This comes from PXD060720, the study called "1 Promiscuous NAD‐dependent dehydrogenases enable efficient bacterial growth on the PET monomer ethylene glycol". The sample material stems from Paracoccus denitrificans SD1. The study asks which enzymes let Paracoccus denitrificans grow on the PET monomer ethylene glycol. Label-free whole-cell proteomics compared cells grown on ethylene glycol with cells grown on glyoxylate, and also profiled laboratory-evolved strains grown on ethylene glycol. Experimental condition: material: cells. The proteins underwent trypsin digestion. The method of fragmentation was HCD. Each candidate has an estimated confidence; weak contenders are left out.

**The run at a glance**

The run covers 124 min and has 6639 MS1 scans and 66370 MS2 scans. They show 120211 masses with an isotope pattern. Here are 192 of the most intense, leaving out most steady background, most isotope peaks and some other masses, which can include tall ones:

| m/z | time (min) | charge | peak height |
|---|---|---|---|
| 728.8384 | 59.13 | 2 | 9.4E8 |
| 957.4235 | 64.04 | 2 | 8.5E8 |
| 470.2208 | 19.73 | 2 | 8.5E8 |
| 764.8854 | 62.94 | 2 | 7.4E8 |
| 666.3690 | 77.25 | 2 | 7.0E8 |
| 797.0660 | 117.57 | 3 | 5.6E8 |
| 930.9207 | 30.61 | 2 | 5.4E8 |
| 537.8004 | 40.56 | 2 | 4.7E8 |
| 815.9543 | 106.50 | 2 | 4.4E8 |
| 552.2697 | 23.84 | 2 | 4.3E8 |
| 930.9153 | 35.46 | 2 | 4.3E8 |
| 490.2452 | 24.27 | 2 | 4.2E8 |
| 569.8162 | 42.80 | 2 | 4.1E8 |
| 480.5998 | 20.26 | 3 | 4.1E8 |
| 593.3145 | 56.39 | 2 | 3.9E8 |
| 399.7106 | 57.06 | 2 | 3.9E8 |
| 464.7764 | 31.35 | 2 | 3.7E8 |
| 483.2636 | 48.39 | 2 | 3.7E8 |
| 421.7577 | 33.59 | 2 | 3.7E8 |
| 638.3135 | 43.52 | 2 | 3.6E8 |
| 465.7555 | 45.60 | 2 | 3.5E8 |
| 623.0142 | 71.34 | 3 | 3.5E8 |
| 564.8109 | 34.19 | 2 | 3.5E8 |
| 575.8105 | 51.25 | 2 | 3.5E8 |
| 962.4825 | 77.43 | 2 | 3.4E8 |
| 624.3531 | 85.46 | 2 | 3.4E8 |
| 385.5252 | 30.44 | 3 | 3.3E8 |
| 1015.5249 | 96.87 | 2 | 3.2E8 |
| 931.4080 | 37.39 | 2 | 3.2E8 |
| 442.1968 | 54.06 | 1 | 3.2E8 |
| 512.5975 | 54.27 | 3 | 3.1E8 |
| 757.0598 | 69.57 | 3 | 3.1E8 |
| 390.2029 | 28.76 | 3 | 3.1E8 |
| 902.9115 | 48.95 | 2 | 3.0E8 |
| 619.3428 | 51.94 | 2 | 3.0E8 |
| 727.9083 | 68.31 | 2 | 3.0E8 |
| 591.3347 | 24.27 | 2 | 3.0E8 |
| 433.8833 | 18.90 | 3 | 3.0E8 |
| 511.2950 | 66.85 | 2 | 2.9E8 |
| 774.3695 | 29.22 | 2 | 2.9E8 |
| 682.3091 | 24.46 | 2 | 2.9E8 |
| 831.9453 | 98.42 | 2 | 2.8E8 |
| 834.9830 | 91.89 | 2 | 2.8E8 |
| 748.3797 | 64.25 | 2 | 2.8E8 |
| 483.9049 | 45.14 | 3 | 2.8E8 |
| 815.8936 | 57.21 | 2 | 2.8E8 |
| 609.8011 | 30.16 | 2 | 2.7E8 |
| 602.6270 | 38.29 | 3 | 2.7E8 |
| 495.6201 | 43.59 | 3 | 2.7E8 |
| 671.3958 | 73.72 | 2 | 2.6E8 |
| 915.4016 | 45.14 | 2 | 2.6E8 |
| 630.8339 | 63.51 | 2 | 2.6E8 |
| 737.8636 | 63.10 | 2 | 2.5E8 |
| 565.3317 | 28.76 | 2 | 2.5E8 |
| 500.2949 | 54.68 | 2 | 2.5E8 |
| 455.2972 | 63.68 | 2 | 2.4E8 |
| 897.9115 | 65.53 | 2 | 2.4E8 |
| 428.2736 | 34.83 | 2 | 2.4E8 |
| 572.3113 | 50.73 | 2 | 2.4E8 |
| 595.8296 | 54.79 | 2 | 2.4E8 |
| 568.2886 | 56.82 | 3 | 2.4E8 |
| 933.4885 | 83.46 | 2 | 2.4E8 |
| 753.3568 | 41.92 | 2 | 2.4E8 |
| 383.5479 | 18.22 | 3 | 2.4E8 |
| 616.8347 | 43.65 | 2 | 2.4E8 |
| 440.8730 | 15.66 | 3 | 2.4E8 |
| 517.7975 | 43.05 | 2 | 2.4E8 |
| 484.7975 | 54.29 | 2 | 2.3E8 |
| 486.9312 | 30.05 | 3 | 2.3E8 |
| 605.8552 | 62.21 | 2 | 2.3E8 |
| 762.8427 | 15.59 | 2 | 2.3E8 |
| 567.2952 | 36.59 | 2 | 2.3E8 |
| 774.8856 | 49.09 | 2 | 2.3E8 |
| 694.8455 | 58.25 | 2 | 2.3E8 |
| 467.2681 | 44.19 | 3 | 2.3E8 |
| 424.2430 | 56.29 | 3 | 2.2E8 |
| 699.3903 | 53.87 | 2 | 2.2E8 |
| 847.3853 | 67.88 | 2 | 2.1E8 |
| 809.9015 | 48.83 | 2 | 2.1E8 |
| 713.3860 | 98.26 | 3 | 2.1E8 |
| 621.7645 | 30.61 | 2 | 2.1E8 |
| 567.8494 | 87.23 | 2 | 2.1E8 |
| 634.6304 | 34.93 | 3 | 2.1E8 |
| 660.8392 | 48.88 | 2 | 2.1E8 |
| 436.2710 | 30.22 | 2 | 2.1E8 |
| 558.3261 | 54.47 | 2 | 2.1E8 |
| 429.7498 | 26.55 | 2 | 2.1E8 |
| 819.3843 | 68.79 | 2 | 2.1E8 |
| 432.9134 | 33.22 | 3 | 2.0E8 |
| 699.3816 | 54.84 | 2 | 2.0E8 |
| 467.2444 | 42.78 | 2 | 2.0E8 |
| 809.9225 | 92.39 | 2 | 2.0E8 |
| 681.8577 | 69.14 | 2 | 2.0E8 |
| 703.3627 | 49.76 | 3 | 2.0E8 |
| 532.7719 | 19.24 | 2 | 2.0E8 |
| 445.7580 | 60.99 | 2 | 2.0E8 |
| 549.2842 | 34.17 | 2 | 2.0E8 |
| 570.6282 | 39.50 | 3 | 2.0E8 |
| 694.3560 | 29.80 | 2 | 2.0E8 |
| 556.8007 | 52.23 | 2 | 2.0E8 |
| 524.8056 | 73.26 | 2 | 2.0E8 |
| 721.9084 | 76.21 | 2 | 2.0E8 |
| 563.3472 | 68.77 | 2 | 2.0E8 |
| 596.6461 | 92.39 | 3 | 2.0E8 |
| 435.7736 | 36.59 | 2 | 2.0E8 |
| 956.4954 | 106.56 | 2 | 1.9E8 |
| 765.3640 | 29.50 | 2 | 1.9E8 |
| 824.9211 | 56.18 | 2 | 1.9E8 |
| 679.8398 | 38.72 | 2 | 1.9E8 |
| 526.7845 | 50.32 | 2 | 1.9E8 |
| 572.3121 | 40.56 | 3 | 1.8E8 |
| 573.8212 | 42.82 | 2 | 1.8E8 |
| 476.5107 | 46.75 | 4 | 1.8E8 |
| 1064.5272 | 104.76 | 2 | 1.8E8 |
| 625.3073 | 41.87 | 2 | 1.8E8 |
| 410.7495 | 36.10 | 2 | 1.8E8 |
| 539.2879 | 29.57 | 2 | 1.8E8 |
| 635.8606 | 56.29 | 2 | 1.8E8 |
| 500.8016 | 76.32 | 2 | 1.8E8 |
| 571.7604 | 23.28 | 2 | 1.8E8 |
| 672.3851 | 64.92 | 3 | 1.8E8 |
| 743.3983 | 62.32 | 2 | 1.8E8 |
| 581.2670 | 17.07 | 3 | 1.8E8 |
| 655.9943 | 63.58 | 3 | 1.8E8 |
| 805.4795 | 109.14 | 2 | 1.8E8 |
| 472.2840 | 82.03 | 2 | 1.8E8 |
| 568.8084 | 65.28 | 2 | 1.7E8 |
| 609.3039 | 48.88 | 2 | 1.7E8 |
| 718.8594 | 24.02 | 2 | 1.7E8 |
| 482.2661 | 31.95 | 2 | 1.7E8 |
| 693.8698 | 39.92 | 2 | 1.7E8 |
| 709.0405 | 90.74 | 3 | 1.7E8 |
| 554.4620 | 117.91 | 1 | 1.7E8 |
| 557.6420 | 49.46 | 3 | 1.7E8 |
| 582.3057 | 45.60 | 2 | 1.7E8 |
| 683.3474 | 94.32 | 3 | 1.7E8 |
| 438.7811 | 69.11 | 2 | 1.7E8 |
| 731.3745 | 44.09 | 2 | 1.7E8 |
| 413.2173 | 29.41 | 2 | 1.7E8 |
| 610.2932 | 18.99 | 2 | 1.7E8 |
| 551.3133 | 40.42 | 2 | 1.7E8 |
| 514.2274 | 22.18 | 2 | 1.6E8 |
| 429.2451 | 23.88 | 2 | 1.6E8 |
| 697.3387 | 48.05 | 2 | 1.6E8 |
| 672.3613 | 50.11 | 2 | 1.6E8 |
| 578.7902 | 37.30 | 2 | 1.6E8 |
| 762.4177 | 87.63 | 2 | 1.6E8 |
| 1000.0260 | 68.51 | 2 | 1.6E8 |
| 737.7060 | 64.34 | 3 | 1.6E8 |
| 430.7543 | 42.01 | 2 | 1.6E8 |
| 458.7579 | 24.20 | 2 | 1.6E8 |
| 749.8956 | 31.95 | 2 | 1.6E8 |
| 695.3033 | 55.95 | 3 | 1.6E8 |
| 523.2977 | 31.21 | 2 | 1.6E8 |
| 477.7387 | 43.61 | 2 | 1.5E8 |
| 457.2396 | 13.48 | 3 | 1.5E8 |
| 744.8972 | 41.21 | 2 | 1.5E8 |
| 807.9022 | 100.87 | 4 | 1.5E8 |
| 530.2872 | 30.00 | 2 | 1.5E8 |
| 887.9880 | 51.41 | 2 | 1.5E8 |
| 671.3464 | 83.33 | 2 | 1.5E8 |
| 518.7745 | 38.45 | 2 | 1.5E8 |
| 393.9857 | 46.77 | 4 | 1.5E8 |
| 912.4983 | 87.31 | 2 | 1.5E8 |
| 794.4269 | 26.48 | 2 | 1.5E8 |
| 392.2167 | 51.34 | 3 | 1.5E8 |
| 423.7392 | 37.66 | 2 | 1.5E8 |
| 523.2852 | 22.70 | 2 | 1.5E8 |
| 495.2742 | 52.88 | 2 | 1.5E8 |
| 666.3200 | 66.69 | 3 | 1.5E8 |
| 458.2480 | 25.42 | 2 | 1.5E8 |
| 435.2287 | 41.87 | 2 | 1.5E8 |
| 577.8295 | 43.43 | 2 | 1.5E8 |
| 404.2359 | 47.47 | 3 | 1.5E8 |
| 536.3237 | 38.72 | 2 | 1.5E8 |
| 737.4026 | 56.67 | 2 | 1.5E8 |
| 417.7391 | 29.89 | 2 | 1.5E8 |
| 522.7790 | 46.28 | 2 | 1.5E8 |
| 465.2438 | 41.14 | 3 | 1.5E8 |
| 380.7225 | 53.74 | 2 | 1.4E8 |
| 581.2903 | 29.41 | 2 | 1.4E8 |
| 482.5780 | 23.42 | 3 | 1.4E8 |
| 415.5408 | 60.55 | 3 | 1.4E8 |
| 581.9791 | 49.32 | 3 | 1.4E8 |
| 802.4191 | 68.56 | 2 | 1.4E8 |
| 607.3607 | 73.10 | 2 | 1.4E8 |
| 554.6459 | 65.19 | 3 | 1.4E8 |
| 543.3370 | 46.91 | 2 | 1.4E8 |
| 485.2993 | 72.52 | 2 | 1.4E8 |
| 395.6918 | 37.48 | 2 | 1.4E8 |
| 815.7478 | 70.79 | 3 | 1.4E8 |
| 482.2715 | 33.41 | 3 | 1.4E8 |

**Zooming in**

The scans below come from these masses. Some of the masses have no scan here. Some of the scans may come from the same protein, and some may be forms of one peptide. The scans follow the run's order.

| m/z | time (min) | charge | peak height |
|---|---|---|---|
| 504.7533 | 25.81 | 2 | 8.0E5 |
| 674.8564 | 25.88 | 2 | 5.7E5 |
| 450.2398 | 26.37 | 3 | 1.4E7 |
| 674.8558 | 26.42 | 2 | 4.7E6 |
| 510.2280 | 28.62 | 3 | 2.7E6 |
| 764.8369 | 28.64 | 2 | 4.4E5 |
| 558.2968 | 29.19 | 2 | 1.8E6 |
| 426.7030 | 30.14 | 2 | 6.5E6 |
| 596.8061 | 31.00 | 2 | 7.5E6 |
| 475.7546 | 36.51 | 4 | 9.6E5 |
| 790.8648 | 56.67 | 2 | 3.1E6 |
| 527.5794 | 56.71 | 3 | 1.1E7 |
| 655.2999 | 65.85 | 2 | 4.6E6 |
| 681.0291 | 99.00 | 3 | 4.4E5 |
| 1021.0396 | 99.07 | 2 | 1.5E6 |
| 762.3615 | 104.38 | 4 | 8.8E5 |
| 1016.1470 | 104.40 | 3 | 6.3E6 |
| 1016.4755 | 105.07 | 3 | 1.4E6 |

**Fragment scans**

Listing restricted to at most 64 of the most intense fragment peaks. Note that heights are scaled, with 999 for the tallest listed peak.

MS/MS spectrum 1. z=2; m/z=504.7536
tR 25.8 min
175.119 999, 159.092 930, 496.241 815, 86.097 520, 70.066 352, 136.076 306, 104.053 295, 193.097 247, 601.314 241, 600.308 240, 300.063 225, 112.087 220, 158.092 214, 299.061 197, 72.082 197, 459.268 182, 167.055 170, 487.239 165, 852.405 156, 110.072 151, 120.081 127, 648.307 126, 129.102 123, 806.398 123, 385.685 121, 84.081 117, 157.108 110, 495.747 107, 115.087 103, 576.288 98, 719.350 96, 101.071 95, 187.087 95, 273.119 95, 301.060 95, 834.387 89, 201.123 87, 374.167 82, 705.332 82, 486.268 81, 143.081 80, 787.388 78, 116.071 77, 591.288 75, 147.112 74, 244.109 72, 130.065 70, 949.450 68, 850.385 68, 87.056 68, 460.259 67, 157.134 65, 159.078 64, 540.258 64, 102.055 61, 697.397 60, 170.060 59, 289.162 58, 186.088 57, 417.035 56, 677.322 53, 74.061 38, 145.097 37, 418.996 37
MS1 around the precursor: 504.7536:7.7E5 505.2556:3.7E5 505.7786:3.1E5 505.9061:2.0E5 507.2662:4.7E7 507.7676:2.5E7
Sequences that fit:
* RFEASGWR, probability 99%
Source protein: Transketolase (Pden_1275, A1B1I6)
Peak labels: y1 (175.119), y5 (576.288), y6 (705.332), y7 (852.405), b5 (591.288), b6 (648.307), b7 (834.387), y1-H2O (157.108), y1-NH3 (158.092), y4-H2O (487.239), a7 (806.398), prec-H2O(2+) (495.747), prec-NH3(2+) (496.241), imm(E) (102.055), imm(R-NH3) (112.087), imm(F) (120.081), imm(W) (159.092)

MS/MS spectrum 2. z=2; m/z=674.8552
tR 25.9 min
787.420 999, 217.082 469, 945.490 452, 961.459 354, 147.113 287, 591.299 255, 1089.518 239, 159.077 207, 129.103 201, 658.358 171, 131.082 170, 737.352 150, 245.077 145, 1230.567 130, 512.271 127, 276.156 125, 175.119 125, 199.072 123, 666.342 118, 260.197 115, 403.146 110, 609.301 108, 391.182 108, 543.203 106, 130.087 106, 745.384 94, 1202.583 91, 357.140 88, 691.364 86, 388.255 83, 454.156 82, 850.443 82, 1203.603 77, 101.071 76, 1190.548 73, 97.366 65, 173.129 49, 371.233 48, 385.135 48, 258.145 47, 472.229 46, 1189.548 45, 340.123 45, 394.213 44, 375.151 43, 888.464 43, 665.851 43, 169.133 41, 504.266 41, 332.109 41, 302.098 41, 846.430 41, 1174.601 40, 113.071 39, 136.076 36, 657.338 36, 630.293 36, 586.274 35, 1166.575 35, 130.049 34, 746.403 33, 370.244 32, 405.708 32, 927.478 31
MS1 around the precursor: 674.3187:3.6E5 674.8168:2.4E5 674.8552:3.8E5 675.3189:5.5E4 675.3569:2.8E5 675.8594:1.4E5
Sequences that fit:
* RVSLSDSTDQLK, probability 99%
Source protein: Transketolase (Pden_1275, A1B1I6)
Peak labels: y1 (147.113), y2 (260.197), y3 (388.255), y6 (691.364), b6 (658.358), b7 (745.384), b8 (846.430), b9 (961.459), b10 (1089.518), y1-H2O (129.103), y1-NH3 (130.087), y3-H2O (370.244), y3-NH3 (371.233), y11-H2O (1174.601), b9-H2O(2+) (472.229), prec-H2O(2+) (665.851), prec-NH3(2+) (666.342), imm(Q) (101.071)

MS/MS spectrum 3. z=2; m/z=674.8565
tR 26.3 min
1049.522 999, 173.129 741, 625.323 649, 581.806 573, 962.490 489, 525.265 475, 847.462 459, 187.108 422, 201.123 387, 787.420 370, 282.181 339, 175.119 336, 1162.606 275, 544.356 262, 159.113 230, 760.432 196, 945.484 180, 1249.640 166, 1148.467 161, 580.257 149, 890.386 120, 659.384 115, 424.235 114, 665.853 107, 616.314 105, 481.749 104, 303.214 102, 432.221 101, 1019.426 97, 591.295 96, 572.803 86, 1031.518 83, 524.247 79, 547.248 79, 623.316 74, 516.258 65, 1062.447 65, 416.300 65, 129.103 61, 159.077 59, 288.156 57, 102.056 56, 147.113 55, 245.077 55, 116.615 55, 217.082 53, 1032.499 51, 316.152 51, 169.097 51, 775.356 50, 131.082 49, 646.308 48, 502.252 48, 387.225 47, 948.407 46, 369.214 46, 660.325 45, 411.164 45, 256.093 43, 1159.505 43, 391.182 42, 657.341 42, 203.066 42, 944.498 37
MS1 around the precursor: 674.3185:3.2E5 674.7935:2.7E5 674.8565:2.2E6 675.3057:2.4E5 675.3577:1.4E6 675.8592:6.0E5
Sequences that fit:
* VSLSDSTDQLKR, probability 99%
Source protein: Transketolase (Pden_1275, A1B1I6)
Peak labels: y1 (175.119), y2 (303.214), y3 (416.300), y4 (544.356), y5 (659.384), y6 (760.432), y7 (847.462), y7(2+) (424.235), y8 (962.490), y8(2+) (481.749), y9 (1049.522), y9(2+) (525.265), y10 (1162.606), y10(2+) (581.806), y11 (1249.640), y11(2+) (625.323), b2 (187.108), b4 (387.225), b5 (502.252), y9-H2O (1031.518), y9-NH3 (1032.499), y9-H2O(2+) (516.258), y10-H2O(2+) (572.803), y11-H2O(2+) (616.314), b2-H2O (169.097), b3-H2O (282.181), b4-H2O (369.214), a2 (159.113), prec-H2O(2+) (665.853), int. SD (203.066), int. TD (217.082), int. SLS (288.156), int. LSD (316.152)
Another precursor seems to contribute: SIEEDDLDAGER (2+), giving b2 (201.123), y4 (432.221), y5 (547.248), y7 (775.356), y8 (890.386), y9 (1019.426), y10 (1148.467)

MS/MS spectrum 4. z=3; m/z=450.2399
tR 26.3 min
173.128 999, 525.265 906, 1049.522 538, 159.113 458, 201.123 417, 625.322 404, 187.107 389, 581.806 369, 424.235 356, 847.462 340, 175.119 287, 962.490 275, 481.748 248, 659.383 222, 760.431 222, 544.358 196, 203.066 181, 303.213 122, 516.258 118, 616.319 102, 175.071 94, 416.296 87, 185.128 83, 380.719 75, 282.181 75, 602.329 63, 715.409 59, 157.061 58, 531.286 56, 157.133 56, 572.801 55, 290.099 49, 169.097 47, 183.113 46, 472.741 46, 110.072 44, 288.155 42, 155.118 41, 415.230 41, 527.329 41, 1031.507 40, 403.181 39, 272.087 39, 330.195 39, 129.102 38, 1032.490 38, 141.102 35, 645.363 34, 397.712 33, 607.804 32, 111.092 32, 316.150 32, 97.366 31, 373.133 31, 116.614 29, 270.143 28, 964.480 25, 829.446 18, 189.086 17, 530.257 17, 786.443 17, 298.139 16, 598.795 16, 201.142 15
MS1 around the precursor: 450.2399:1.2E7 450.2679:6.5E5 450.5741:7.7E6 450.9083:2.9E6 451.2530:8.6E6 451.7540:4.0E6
The same neutral mass as scan 3, in a different charge state and at about the same time. Recurring here: that scan's y7, y7(2+), y8, y8(2+), y9, y9(2+), y10(2+) and y11(2+).
Sequences that fit:
* VSLSDSTDQLKR, probability 99%
Source protein: Transketolase (Pden_1275, A1B1I6)
Peak labels: y1 (175.119), y2 (303.213), y3 (416.296), y4 (544.358), y5 (659.383), y5(2+) (330.195), y6 (760.431), y6(2+) (380.719), y7 (847.462), y7(2+) (424.235), y8 (962.490), y8(2+) (481.748), y9 (1049.522), y9(2+) (525.265), y10(2+) (581.806), y11(2+) (625.322), b2 (187.107), y4-NH3 (527.329), y7-H2O (829.446), y7-H2O(2+) (415.230), y8-H2O(2+) (472.741), y9-H2O (1031.507), y9-NH3 (1032.490), y9-H2O(2+) (516.258), y10-H2O(2+) (572.801), y11-H2O(2+) (616.319), b2-H2O (169.097), b3-H2O (282.181), a2 (159.113), int. SL-CO (173.128), int. SD-CO (175.071), int. SL-H2O (183.113), int. ST (189.086), int. SL (201.123), int. SD (203.066), int. SLS-H2O (270.143), int. SDS-H2O (272.087), int. SLS (288.155), int. SDS (290.099), int. LSD-H2O (298.139), int. LSD (316.150), int. SLSD (403.181)

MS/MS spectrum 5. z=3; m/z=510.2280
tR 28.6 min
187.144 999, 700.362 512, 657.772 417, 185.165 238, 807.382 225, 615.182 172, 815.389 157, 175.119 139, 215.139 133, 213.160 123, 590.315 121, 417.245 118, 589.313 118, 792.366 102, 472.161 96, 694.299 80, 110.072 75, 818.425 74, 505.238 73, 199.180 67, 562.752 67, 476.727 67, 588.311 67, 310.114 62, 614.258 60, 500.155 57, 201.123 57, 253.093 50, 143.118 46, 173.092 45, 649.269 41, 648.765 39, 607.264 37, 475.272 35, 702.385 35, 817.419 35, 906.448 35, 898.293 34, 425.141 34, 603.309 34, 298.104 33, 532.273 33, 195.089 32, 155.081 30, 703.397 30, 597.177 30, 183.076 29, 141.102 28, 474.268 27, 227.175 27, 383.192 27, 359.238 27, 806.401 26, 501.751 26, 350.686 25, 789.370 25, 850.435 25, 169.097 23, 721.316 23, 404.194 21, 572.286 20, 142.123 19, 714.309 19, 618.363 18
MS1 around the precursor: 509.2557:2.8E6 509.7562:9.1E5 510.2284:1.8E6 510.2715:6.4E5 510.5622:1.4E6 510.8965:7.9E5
Sequences that fit:
* TLSCDGHDPADIER, probability 90%
Source protein: Transketolase (Pden_1275, A1B1I6)
Peak labels: y1 (175.119), y3 (417.245), y4 (532.273), y5 (603.309), y6 (700.362), y6(2+) (350.686), y7 (815.389), y8(2+) (476.727), y9(2+) (505.238), y10(2+) (562.752), y11(2+) (614.258), y12(2+) (657.772), y13(2+) (714.309), b2 (215.139), y12-H2O(2+) (648.765), a2 (187.144), int. PA-CO (141.102), int. PA (169.097), int. GH (195.089), int. LS (201.123), int. HD (253.093), int. DGH (310.114), int. DGHD (425.141), imm(H) (110.072), y12-H2O(2+)+i (649.269)

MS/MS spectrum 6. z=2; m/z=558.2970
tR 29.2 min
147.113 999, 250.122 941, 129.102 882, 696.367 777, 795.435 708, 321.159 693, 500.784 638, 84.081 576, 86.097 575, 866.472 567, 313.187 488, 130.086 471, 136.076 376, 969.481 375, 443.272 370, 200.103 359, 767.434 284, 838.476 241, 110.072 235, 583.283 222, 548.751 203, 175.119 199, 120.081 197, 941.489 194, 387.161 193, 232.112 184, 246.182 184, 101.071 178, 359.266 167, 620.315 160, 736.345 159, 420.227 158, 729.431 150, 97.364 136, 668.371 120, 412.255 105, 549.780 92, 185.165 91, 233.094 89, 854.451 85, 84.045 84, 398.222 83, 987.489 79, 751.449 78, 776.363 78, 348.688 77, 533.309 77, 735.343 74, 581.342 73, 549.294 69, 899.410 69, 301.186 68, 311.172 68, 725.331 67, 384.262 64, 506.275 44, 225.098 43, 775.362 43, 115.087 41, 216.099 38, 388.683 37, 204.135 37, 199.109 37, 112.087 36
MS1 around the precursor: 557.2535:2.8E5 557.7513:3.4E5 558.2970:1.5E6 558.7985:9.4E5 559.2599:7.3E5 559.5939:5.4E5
Sequences that fit:
* DDRPVLVACK, probability 90%
Source protein: Transketolase (Pden_1275, A1B1I6)
Peak labels: y1 (147.113), y2 (250.122), y3 (321.159), y4 (420.227), y5 (533.309), y7 (729.431), y8(2+) (443.272), y9(2+) (500.784), b3 (387.161), b5 (583.283), b6 (696.367), b6(2+) (348.688), b7 (795.435), b7(2+) (398.222), b8 (866.472), b9 (969.481), y1-H2O (129.102), y1-NH3 (130.086), y2-H2O (232.112), y2-NH3 (233.094), a6 (668.371), a8 (838.476), a9 (941.489), prec-H2O(2+) (549.294), prec-NH3(2+) (549.780), imm(K-NH3) (84.081), imm(L/I) (86.097), imm(R-NH3) (112.087)

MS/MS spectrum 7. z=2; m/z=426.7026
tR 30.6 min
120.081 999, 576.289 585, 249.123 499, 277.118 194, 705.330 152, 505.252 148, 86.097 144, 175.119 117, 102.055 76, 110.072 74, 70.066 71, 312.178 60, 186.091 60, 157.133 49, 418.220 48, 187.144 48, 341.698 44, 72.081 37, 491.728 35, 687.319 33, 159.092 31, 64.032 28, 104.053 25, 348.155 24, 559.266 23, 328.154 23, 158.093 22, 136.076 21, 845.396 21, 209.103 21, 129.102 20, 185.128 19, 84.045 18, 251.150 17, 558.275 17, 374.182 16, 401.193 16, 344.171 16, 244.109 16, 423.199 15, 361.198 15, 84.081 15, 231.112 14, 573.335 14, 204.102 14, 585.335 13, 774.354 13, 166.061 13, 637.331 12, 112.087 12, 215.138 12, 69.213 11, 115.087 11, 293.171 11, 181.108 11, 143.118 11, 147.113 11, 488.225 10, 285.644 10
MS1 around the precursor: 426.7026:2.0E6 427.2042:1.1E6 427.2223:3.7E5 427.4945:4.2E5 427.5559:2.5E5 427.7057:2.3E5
Against scan 1, the neutral mass is about 156.10 Da lighter. Recurring here: that scan's y1, y5 and y6.
Sequences that fit:
* FEASGWR, probability 99%
Source protein: Transketolase (Pden_1275, A1B1I6)
Peak labels: y1 (175.119), y2 (361.198), y3 (418.220), y4 (505.252), y5 (576.289), y6 (705.330), b2 (277.118), b3 (348.155), y1-NH3 (158.093), y2-NH3 (344.171), y3-NH3 (401.193), y4-NH3 (488.225), y5-H2O (558.275), y5-NH3 (559.266), y6-H2O (687.319), a2 (249.123), int. GW (244.109), imm(E-H2O) (84.045), imm(E) (102.055), imm(R-NH3) (112.087), imm(F) (120.081), imm(W) (159.092)

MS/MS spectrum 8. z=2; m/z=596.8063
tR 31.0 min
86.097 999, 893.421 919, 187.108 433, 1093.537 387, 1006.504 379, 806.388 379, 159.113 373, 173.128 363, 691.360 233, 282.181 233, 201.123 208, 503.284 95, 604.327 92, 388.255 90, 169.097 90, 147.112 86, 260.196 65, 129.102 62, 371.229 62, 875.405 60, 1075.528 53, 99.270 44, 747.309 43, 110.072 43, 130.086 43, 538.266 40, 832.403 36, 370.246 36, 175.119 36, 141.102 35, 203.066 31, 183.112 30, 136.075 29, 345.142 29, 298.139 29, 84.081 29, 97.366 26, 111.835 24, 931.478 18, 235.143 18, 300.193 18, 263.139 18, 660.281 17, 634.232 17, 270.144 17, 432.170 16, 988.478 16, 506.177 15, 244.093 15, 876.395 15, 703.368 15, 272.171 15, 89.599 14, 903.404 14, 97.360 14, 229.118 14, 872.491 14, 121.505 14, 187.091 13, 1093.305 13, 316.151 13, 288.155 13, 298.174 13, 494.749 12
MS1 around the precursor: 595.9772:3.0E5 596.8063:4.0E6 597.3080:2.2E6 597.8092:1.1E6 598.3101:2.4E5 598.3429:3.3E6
Against scan 2, this peptide measures about 156.10 Da lighter. The peaks in common include scan 2's y1, y2, y3 and y6.
Sequences that fit:
* VSLSDSTDQLK, probability 99%
Source protein: Transketolase (Pden_1275, A1B1I6)
Peak labels: y1 (147.112), y2 (260.196), y3 (388.255), y4 (503.284), y5 (604.327), y6 (691.360), y7 (806.388), y8 (893.421), y9 (1006.504), y10 (1093.537), b2 (187.108), b3 (300.193), y1-H2O (129.102), y1-NH3 (130.086), y3-H2O (370.246), y3-NH3 (371.229), y8-H2O (875.405), y8-NH3 (876.395), y9-H2O(2+) (494.749), y10-H2O (1075.528), y10-H2O(2+) (538.266), b2-H2O (169.097), b3-H2O (282.181), a2 (159.113), int. SL-CO (173.128), int. SL-H2O (183.112), int. SL (201.123), int. SD (203.066), int. DQ (244.093), int. SLS-H2O (270.144), int. SLS (288.155), int. LSD-H2O (298.139), int. LSD (316.151), int. TDQ (345.142), int. STDQ (432.170), imm(K-NH3) (84.081), imm(L/I) (86.097)

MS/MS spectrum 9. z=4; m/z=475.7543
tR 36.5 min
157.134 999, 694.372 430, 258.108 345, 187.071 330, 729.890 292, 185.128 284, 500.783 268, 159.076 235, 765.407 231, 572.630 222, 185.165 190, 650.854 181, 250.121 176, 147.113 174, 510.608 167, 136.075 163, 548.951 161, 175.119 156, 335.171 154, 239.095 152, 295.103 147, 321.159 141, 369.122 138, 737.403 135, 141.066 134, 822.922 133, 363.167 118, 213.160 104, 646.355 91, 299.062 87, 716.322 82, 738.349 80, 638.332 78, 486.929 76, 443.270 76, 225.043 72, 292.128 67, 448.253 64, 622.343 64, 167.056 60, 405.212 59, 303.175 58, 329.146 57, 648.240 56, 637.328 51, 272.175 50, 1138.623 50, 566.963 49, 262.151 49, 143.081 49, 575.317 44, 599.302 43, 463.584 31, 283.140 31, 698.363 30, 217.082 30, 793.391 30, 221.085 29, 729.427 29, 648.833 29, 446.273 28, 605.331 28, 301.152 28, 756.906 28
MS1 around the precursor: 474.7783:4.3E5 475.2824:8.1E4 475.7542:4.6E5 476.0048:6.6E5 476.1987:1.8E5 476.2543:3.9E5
Compared with scan 6, this peptide measures about 784.41 Da heavier. Shared peaks include that scan's y1, y2, y3, y7, y8(2+) and y9(2+).
Sequences that fit:
* ALADAASGKDDRPVLVACK, probability 90%
Source protein: Transketolase (Pden_1275, A1B1I6)
Peak labels: y1 (147.113), y2 (250.121), y3 (321.159), y7 (729.427), y8(2+) (443.270), y9(2+) (500.783), y11(2+) (622.343), y12(2+) (650.854), y13(2+) (694.372), y14(2+) (729.890), y14(3+) (486.929), y15(2+) (765.407), y15(3+) (510.608), y16(2+) (822.922), y16(3+) (548.951), y17(3+) (572.630), b2 (185.128), a2 (157.134), int. AS-H2O (141.066), int. AA (143.081), int. AS (159.076), int. VL-CO (185.165), int. AD (187.071), int. VL (213.160), int. ADA (258.108), int. GKD (301.152), int. ADAA (329.146)

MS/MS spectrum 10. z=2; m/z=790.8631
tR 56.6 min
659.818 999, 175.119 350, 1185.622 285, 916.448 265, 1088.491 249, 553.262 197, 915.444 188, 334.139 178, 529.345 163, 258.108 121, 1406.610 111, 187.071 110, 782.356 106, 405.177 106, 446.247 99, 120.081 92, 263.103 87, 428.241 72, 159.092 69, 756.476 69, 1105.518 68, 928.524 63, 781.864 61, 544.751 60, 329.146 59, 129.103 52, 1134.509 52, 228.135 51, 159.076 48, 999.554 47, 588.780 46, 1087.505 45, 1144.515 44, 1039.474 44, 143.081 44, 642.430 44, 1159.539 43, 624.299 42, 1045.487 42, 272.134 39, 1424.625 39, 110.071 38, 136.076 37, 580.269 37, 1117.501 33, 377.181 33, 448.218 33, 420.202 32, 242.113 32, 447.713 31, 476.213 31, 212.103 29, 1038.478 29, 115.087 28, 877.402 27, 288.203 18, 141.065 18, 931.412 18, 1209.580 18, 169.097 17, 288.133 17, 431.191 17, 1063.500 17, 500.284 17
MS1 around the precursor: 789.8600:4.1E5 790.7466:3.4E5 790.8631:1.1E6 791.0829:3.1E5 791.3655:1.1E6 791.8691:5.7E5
Sequences that fit:
* FDAAAPNWFDRDR, probability 99%
Source protein: Transketolase (Pden_1275, A1B1I6)
Peak labels: y1 (175.119), y3 (446.247), y6(2+) (447.713), y8 (1105.518), y8(2+) (553.262), y9(2+) (588.780), y10(2+) (624.299), y11(2+) (659.818), b2 (263.103), b3 (334.139), b4 (405.177), b5 (476.213), b12 (1406.610), y2-H2O (272.134), y6-NH3 (877.402), y8-H2O (1087.505), y8-NH3 (1088.491), y8-NH3(2+) (544.751), y9-NH3(2+) (580.269), a4 (377.181), a5 (448.218), prec-H2O(2+) (781.864), prec-NH3(2+) (782.356), int. AA-CO (115.087), int. AA (143.081), int. DA-CO (159.076), int. AP (169.097), int. DA (187.071), int. PN (212.103), int. DAA (258.108), int. DAAA (329.146), imm(F) (120.081), imm(W) (159.092)

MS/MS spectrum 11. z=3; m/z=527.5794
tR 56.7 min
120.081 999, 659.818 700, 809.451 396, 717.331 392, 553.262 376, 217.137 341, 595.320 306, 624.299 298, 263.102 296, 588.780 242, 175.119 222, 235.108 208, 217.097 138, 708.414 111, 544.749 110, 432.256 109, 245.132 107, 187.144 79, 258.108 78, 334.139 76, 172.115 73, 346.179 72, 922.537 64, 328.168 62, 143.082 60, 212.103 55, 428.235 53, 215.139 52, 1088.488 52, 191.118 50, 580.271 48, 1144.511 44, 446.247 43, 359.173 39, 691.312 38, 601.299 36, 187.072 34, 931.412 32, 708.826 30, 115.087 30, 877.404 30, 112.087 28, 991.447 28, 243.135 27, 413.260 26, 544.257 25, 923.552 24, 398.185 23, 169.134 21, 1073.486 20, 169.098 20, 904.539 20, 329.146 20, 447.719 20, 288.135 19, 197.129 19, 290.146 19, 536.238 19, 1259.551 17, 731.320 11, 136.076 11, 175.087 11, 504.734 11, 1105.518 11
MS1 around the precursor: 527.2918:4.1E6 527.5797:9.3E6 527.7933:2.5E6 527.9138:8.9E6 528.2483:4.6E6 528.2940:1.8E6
The same neutral mass as scan 10, at another charge and at about the same time. Shared peaks include scan 10's y1, y3, y6(2+), y8, y8(2+), y9(2+), y10(2+) and y11(2+).
Sequences that fit:
* FDAAAPNWFDRDR, probability 99%
Source protein: Transketolase (Pden_1275, A1B1I6)
Peak labels: y1 (175.119), y2 (290.146), y3 (446.247), y6(2+) (447.719), y7(2+) (504.734), y8 (1105.518), y8(2+) (553.262), y9(2+) (588.780), y10(2+) (624.299), y11(2+) (659.818), y12(2+) (717.331), b2 (263.102), b3 (334.139), y3-H2O (428.235), y5-NH3 (691.312), y8-NH3 (1088.488), y8-NH3(2+) (544.749), y9-NH3(2+) (580.271), a2 (235.108), int. AA-CO (115.087), int. AA (143.082), int. AP (169.098), int. DA (187.072), int. PN (212.103), int. DAA (258.108), int. DAAA (329.146), int. PNW (398.185), imm(R-NH3) (112.087), imm(F) (120.081)
Another precursor seems to contribute: MLTIYGVTR (2+), giving b2 (245.132), b3 (346.179), y4 (432.256), y5 (595.320), y7 (809.451), y8 (922.537)

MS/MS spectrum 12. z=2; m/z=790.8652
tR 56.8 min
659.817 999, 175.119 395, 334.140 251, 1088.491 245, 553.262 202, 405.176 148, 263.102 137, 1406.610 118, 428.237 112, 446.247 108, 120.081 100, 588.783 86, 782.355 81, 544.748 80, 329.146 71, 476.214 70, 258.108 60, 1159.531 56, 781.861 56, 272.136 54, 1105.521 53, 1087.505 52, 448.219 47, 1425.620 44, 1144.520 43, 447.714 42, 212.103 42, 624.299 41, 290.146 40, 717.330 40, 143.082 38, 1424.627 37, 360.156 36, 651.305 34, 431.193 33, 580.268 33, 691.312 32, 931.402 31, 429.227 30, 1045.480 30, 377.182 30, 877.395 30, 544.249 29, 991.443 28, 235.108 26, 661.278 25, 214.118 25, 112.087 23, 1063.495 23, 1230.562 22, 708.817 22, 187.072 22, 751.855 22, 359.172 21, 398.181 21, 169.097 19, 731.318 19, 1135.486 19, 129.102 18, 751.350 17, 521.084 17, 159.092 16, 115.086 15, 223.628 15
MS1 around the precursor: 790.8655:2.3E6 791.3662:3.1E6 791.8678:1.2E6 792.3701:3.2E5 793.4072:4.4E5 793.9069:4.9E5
Same neutral mass as scan 11, at another charge and at about the same time. The peaks in common include that scan's y3, y6(2+), y8, y8(2+), y9(2+), y10(2+), y11(2+) and y12(2+).
Sequences that fit:
* FDAAAPNWFDRDR, probability 99%
Source protein: Transketolase (Pden_1275, A1B1I6)
Peak labels: y1 (175.119), y2 (290.146), y3 (446.247), y6(2+) (447.714), y8 (1105.521), y8(2+) (553.262), y9(2+) (588.783), y10(2+) (624.299), y11(2+) (659.817), y12(2+) (717.330), b2 (263.102), b3 (334.140), b4 (405.176), b5 (476.214), b10 (1135.486), b12 (1406.610), y2-H2O (272.136), y3-H2O (428.237), y4-NH3 (544.249), y5-NH3 (691.312), y6-NH3 (877.395), y7-NH3 (991.443), y8-H2O (1087.505), y8-NH3 (1088.491), y8-NH3(2+) (544.748), y9-NH3 (1159.531), y9-NH3(2+) (580.268), y10-NH3 (1230.562), y11-NH3(2+) (651.305), y12-NH3(2+) (708.817), a2 (235.108), a4 (377.182), a5 (448.219), prec-H2O(2+) (781.861), prec-NH3(2+) (782.355), int. AA-CO (115.086), int. AA (143.082), int. AP (169.097), int. DA (187.072), int. PN (212.103), int. AAA (214.118), int. DAA (258.108), int. DAAA (329.146), int. PNW (398.181), imm(R-NH3) (112.087), imm(F) (120.081), imm(W) (159.092)

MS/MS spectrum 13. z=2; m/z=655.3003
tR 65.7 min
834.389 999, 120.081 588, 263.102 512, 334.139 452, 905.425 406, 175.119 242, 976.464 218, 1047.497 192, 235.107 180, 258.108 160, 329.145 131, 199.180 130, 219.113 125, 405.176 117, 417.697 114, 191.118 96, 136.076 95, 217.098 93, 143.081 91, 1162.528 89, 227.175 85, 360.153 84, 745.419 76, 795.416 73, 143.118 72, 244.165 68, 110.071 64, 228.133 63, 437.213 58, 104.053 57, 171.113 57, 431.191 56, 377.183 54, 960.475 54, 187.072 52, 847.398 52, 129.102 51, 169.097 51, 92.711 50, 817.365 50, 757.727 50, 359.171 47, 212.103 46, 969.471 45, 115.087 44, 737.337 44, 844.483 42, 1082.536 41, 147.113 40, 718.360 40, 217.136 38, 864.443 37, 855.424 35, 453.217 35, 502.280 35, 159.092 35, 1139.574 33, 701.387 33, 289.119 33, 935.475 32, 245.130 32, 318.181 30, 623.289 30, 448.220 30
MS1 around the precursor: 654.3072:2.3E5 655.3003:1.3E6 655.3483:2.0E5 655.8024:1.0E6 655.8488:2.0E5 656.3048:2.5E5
Relative to scan 10, this peptide measures about 271.13 Da lighter. The peaks in common include that scan's b2, b3, b4 and y1. Moved by the same mass, divided by the ion's charge: that scan's y8 to 834.389 (y6 here), y8(2+) to 417.697 (y6(2+) here), y9(2+) to 453.217 (y7(2+) here).
Sequences that fit:
* FDAAAPNWFDR, probability 99%
Source protein: Transketolase (Pden_1275, A1B1I6)
Peak labels: y1 (175.119), y3 (437.213), y4 (623.289), y5 (737.337), y6 (834.389), y6(2+) (417.697), y7 (905.425), y7(2+) (453.217), y8 (976.464), y9 (1047.497), y10 (1162.528), b2 (263.102), b3 (334.139), b4 (405.176), y6-NH3 (817.365), a2 (235.107), a4 (377.183), int. AA-CO (115.087), int. AA (143.081), int. AP (169.097), int. DA (187.072), int. PN (212.103), int. DAA (258.108), int. DAAA (329.145), imm(F) (120.081), imm(W) (159.092)

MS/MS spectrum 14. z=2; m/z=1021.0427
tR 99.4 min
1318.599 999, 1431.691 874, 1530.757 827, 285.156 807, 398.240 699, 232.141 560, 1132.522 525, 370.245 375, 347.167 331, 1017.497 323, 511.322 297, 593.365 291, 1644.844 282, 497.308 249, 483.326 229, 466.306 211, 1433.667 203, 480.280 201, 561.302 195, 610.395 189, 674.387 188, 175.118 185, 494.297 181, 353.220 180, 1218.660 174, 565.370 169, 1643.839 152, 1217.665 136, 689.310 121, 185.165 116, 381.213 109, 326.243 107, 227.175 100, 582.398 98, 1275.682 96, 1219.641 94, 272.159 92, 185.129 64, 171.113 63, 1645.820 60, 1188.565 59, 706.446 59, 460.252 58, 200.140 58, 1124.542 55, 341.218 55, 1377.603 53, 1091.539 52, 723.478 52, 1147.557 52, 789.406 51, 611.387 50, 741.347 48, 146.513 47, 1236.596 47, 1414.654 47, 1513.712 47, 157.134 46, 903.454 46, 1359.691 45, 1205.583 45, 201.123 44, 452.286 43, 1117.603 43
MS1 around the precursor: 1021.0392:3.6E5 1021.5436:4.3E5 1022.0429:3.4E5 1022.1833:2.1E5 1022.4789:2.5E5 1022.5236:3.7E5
Sequences that fit:
* LGNLIVLWDNNDITIDGR, probability 99%
Source protein: Transketolase (Pden_1275, A1B1I6)
Peak labels: y1 (175.118), y2 (232.141), y3 (347.167), y4 (460.252), y5 (561.302), y6 (674.387), y7 (789.406), y8 (903.454), y9 (1017.497), y10 (1132.522), y11 (1318.599), y12 (1431.691), y13 (1530.757), y14 (1643.839), b2 (171.113), b3 (285.156), b4 (398.240), b5 (511.322), b6 (610.395), b7 (723.478), y12-NH3 (1414.654), y13-NH3 (1513.712), b4-NH3 (381.213), b5-NH3 (494.297), b6-NH3 (593.365), b7-NH3 (706.446), a4 (370.245), a5 (483.326), a6 (582.398), int. LI (227.175), int. LIV (326.243), int. NLI (341.218), y14+i (1644.844)

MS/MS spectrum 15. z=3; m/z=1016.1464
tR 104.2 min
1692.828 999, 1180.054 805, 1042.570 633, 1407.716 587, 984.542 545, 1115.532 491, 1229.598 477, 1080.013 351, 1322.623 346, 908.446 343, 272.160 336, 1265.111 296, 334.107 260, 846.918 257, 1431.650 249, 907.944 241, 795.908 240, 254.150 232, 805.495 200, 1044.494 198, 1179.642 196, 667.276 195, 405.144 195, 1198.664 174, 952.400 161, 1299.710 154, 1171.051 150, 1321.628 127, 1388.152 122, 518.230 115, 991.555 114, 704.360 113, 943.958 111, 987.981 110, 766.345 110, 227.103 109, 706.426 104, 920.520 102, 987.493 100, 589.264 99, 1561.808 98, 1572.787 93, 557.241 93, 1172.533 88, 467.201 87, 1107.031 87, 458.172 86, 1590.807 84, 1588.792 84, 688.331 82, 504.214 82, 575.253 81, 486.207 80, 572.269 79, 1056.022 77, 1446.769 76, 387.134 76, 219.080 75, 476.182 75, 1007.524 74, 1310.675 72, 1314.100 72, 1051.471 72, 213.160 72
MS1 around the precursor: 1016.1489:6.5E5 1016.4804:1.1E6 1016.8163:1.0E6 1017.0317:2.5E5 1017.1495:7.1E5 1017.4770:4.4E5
Sequences that fit:
* ALSMDAVEAANSGHPGMPMGMADVATVLFR, probability 99%
Source protein: Transketolase (Pden_1275, A1B1I6)
Peak labels: y6 (706.426), y7 (805.495), y8 (920.520), y9 (991.555), y12 (1310.675), y13 (1407.716), y13(2+) (704.360), y16 (1692.828), y16(2+) (846.918), y18(2+) (943.958), y20(2+) (1044.494), y21(2+) (1080.013), y22(2+) (1115.532), y23(2+) (1180.054), y24(2+) (1229.598), y25(2+) (1265.111), y26(2+) (1322.623), y27(2+) (1388.152), y28(2+) (1431.650), b3 (272.160), b5 (518.230), b6 (589.264), b7 (688.331), y22-NH3(2+) (1107.031), y23-H2O(2+) (1171.051), y26-NH3(2+) (1314.100), b3-H2O (254.150), int. SM (219.080), int. SMD (334.107), int. SMDA (405.144)
Another precursor seems to contribute: VLMQDFTGVPAVVDLAAMR (2+), giving b2 (213.160), y10 (1042.570), y12 (1198.664), y13 (1299.710), y14 (1446.769), y15 (1561.808)

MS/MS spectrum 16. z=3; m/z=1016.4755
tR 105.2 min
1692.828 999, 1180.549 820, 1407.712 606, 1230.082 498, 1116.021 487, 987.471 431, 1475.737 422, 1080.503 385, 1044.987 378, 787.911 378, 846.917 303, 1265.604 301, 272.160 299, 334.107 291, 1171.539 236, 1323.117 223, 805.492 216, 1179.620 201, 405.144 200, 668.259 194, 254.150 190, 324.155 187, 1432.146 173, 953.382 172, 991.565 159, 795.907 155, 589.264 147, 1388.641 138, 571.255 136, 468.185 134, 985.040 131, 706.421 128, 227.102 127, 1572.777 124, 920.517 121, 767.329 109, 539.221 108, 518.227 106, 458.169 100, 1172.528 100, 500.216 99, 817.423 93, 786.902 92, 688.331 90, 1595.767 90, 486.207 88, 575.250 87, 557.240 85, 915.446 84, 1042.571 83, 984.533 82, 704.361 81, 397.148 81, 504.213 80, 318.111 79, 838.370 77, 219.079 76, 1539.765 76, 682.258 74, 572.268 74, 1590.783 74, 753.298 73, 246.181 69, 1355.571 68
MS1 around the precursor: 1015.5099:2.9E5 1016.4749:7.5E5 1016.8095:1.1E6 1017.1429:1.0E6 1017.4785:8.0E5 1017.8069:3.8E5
Compared with scan 15, the neutral mass is about 0.99 Da heavier. Shared peaks include that scan's y6, y7, y8, y9, y13, y13(2+), y16 and y16(2+). Shifted by that mass, divided by the ion's charge: scan 15's y20(2+) to 1044.987, y21(2+) to 1080.503, y22(2+) to 1116.021, y23(2+) to 1180.549, y24(2+) to 1230.082.
Sequences that fit:
* ALSMDAVEAAN[Deamidated]SGHPGMPMGMADVATVLFR, probability 99%
Source protein: Transketolase (Pden_1275, A1B1I6)
Peak labels: y6 (706.421), y7 (805.492), y8 (920.517), y9 (991.565), y11 (1179.620), y13 (1407.712), y13(2+) (704.361), y15 (1595.767), y16 (1692.828), y16(2+) (846.917), y17(2+) (915.446), y19(2+) (987.471), y20(2+) (1044.987), y21(2+) (1080.503), y22(2+) (1116.021), y23(2+) (1180.549), y24(2+) (1230.082), y25(2+) (1265.604), y26(2+) (1323.117), y27(2+) (1388.641), y28(2+) (1432.146), b3 (272.160), b5 (518.227), b6 (589.264), b7 (688.331), y23-H2O(2+) (1171.539), b3-H2O (254.150), b5-H2O (500.216), b6-H2O (571.255), int. SM (219.079), int. MDA (318.111), int. SMD (334.107), int. N[Deamidated]SGH (397.148), int. SMDA (405.144)

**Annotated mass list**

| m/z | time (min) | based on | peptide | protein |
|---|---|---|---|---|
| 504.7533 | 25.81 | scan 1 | RFEASGWR | Transketolase (A1B1I6) |
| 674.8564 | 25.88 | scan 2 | RVSLSDSTDQLK | Transketolase (A1B1I6) |
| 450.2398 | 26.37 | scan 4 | VSLSDSTDQLKR | Transketolase (A1B1I6) |
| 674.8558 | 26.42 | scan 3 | VSLSDSTDQLKR | Transketolase (A1B1I6) |
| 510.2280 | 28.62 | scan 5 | TLSCDGHDPADIER | Transketolase (A1B1I6) |
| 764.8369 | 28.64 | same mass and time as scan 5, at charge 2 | TLSCDGHDPADIER | Transketolase (A1B1I6) |
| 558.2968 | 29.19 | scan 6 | DDRPVLVACK | Transketolase (A1B1I6) |
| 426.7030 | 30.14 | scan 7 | FEASGWR | Transketolase (A1B1I6) |
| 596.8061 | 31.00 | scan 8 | VSLSDSTDQLK | Transketolase (A1B1I6) |
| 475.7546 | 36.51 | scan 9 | ALADAASGKDDRPVLVACK | Transketolase (A1B1I6) |
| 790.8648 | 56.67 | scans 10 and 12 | FDAAAPNWFDRDR | Transketolase (A1B1I6) |
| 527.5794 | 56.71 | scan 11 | FDAAAPNWFDRDR | Transketolase (A1B1I6) |
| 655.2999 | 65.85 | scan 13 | FDAAAPNWFDR | Transketolase (A1B1I6) |
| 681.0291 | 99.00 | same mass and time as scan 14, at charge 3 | LGNLIVLWDNNDITIDGR | Transketolase (A1B1I6) |
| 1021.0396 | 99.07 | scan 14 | LGNLIVLWDNNDITIDGR | Transketolase (A1B1I6) |
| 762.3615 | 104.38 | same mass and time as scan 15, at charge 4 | ALSMDAVEAANSGHPGMPMGMADVATVLFR | Transketolase (A1B1I6) |
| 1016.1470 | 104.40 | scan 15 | ALSMDAVEAANSGHPGMPMGMADVATVLFR | Transketolase (A1B1I6) |
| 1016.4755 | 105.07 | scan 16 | ALSMDAVEAAN[Deamidated]SGHPGMPMGMADVATVLFR | Transketolase (A1B1I6) |

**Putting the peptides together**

- Scans 1, 2, 3, 4, 5, 6, 7, 8, 9, 10, 11, 12, 13, 14, 15 and 16: 12 peptides of Transketolase (Pden_1275, A1B1I6). These scans cover residues 22-51, 56-68 and 182-251 of its 672 residues.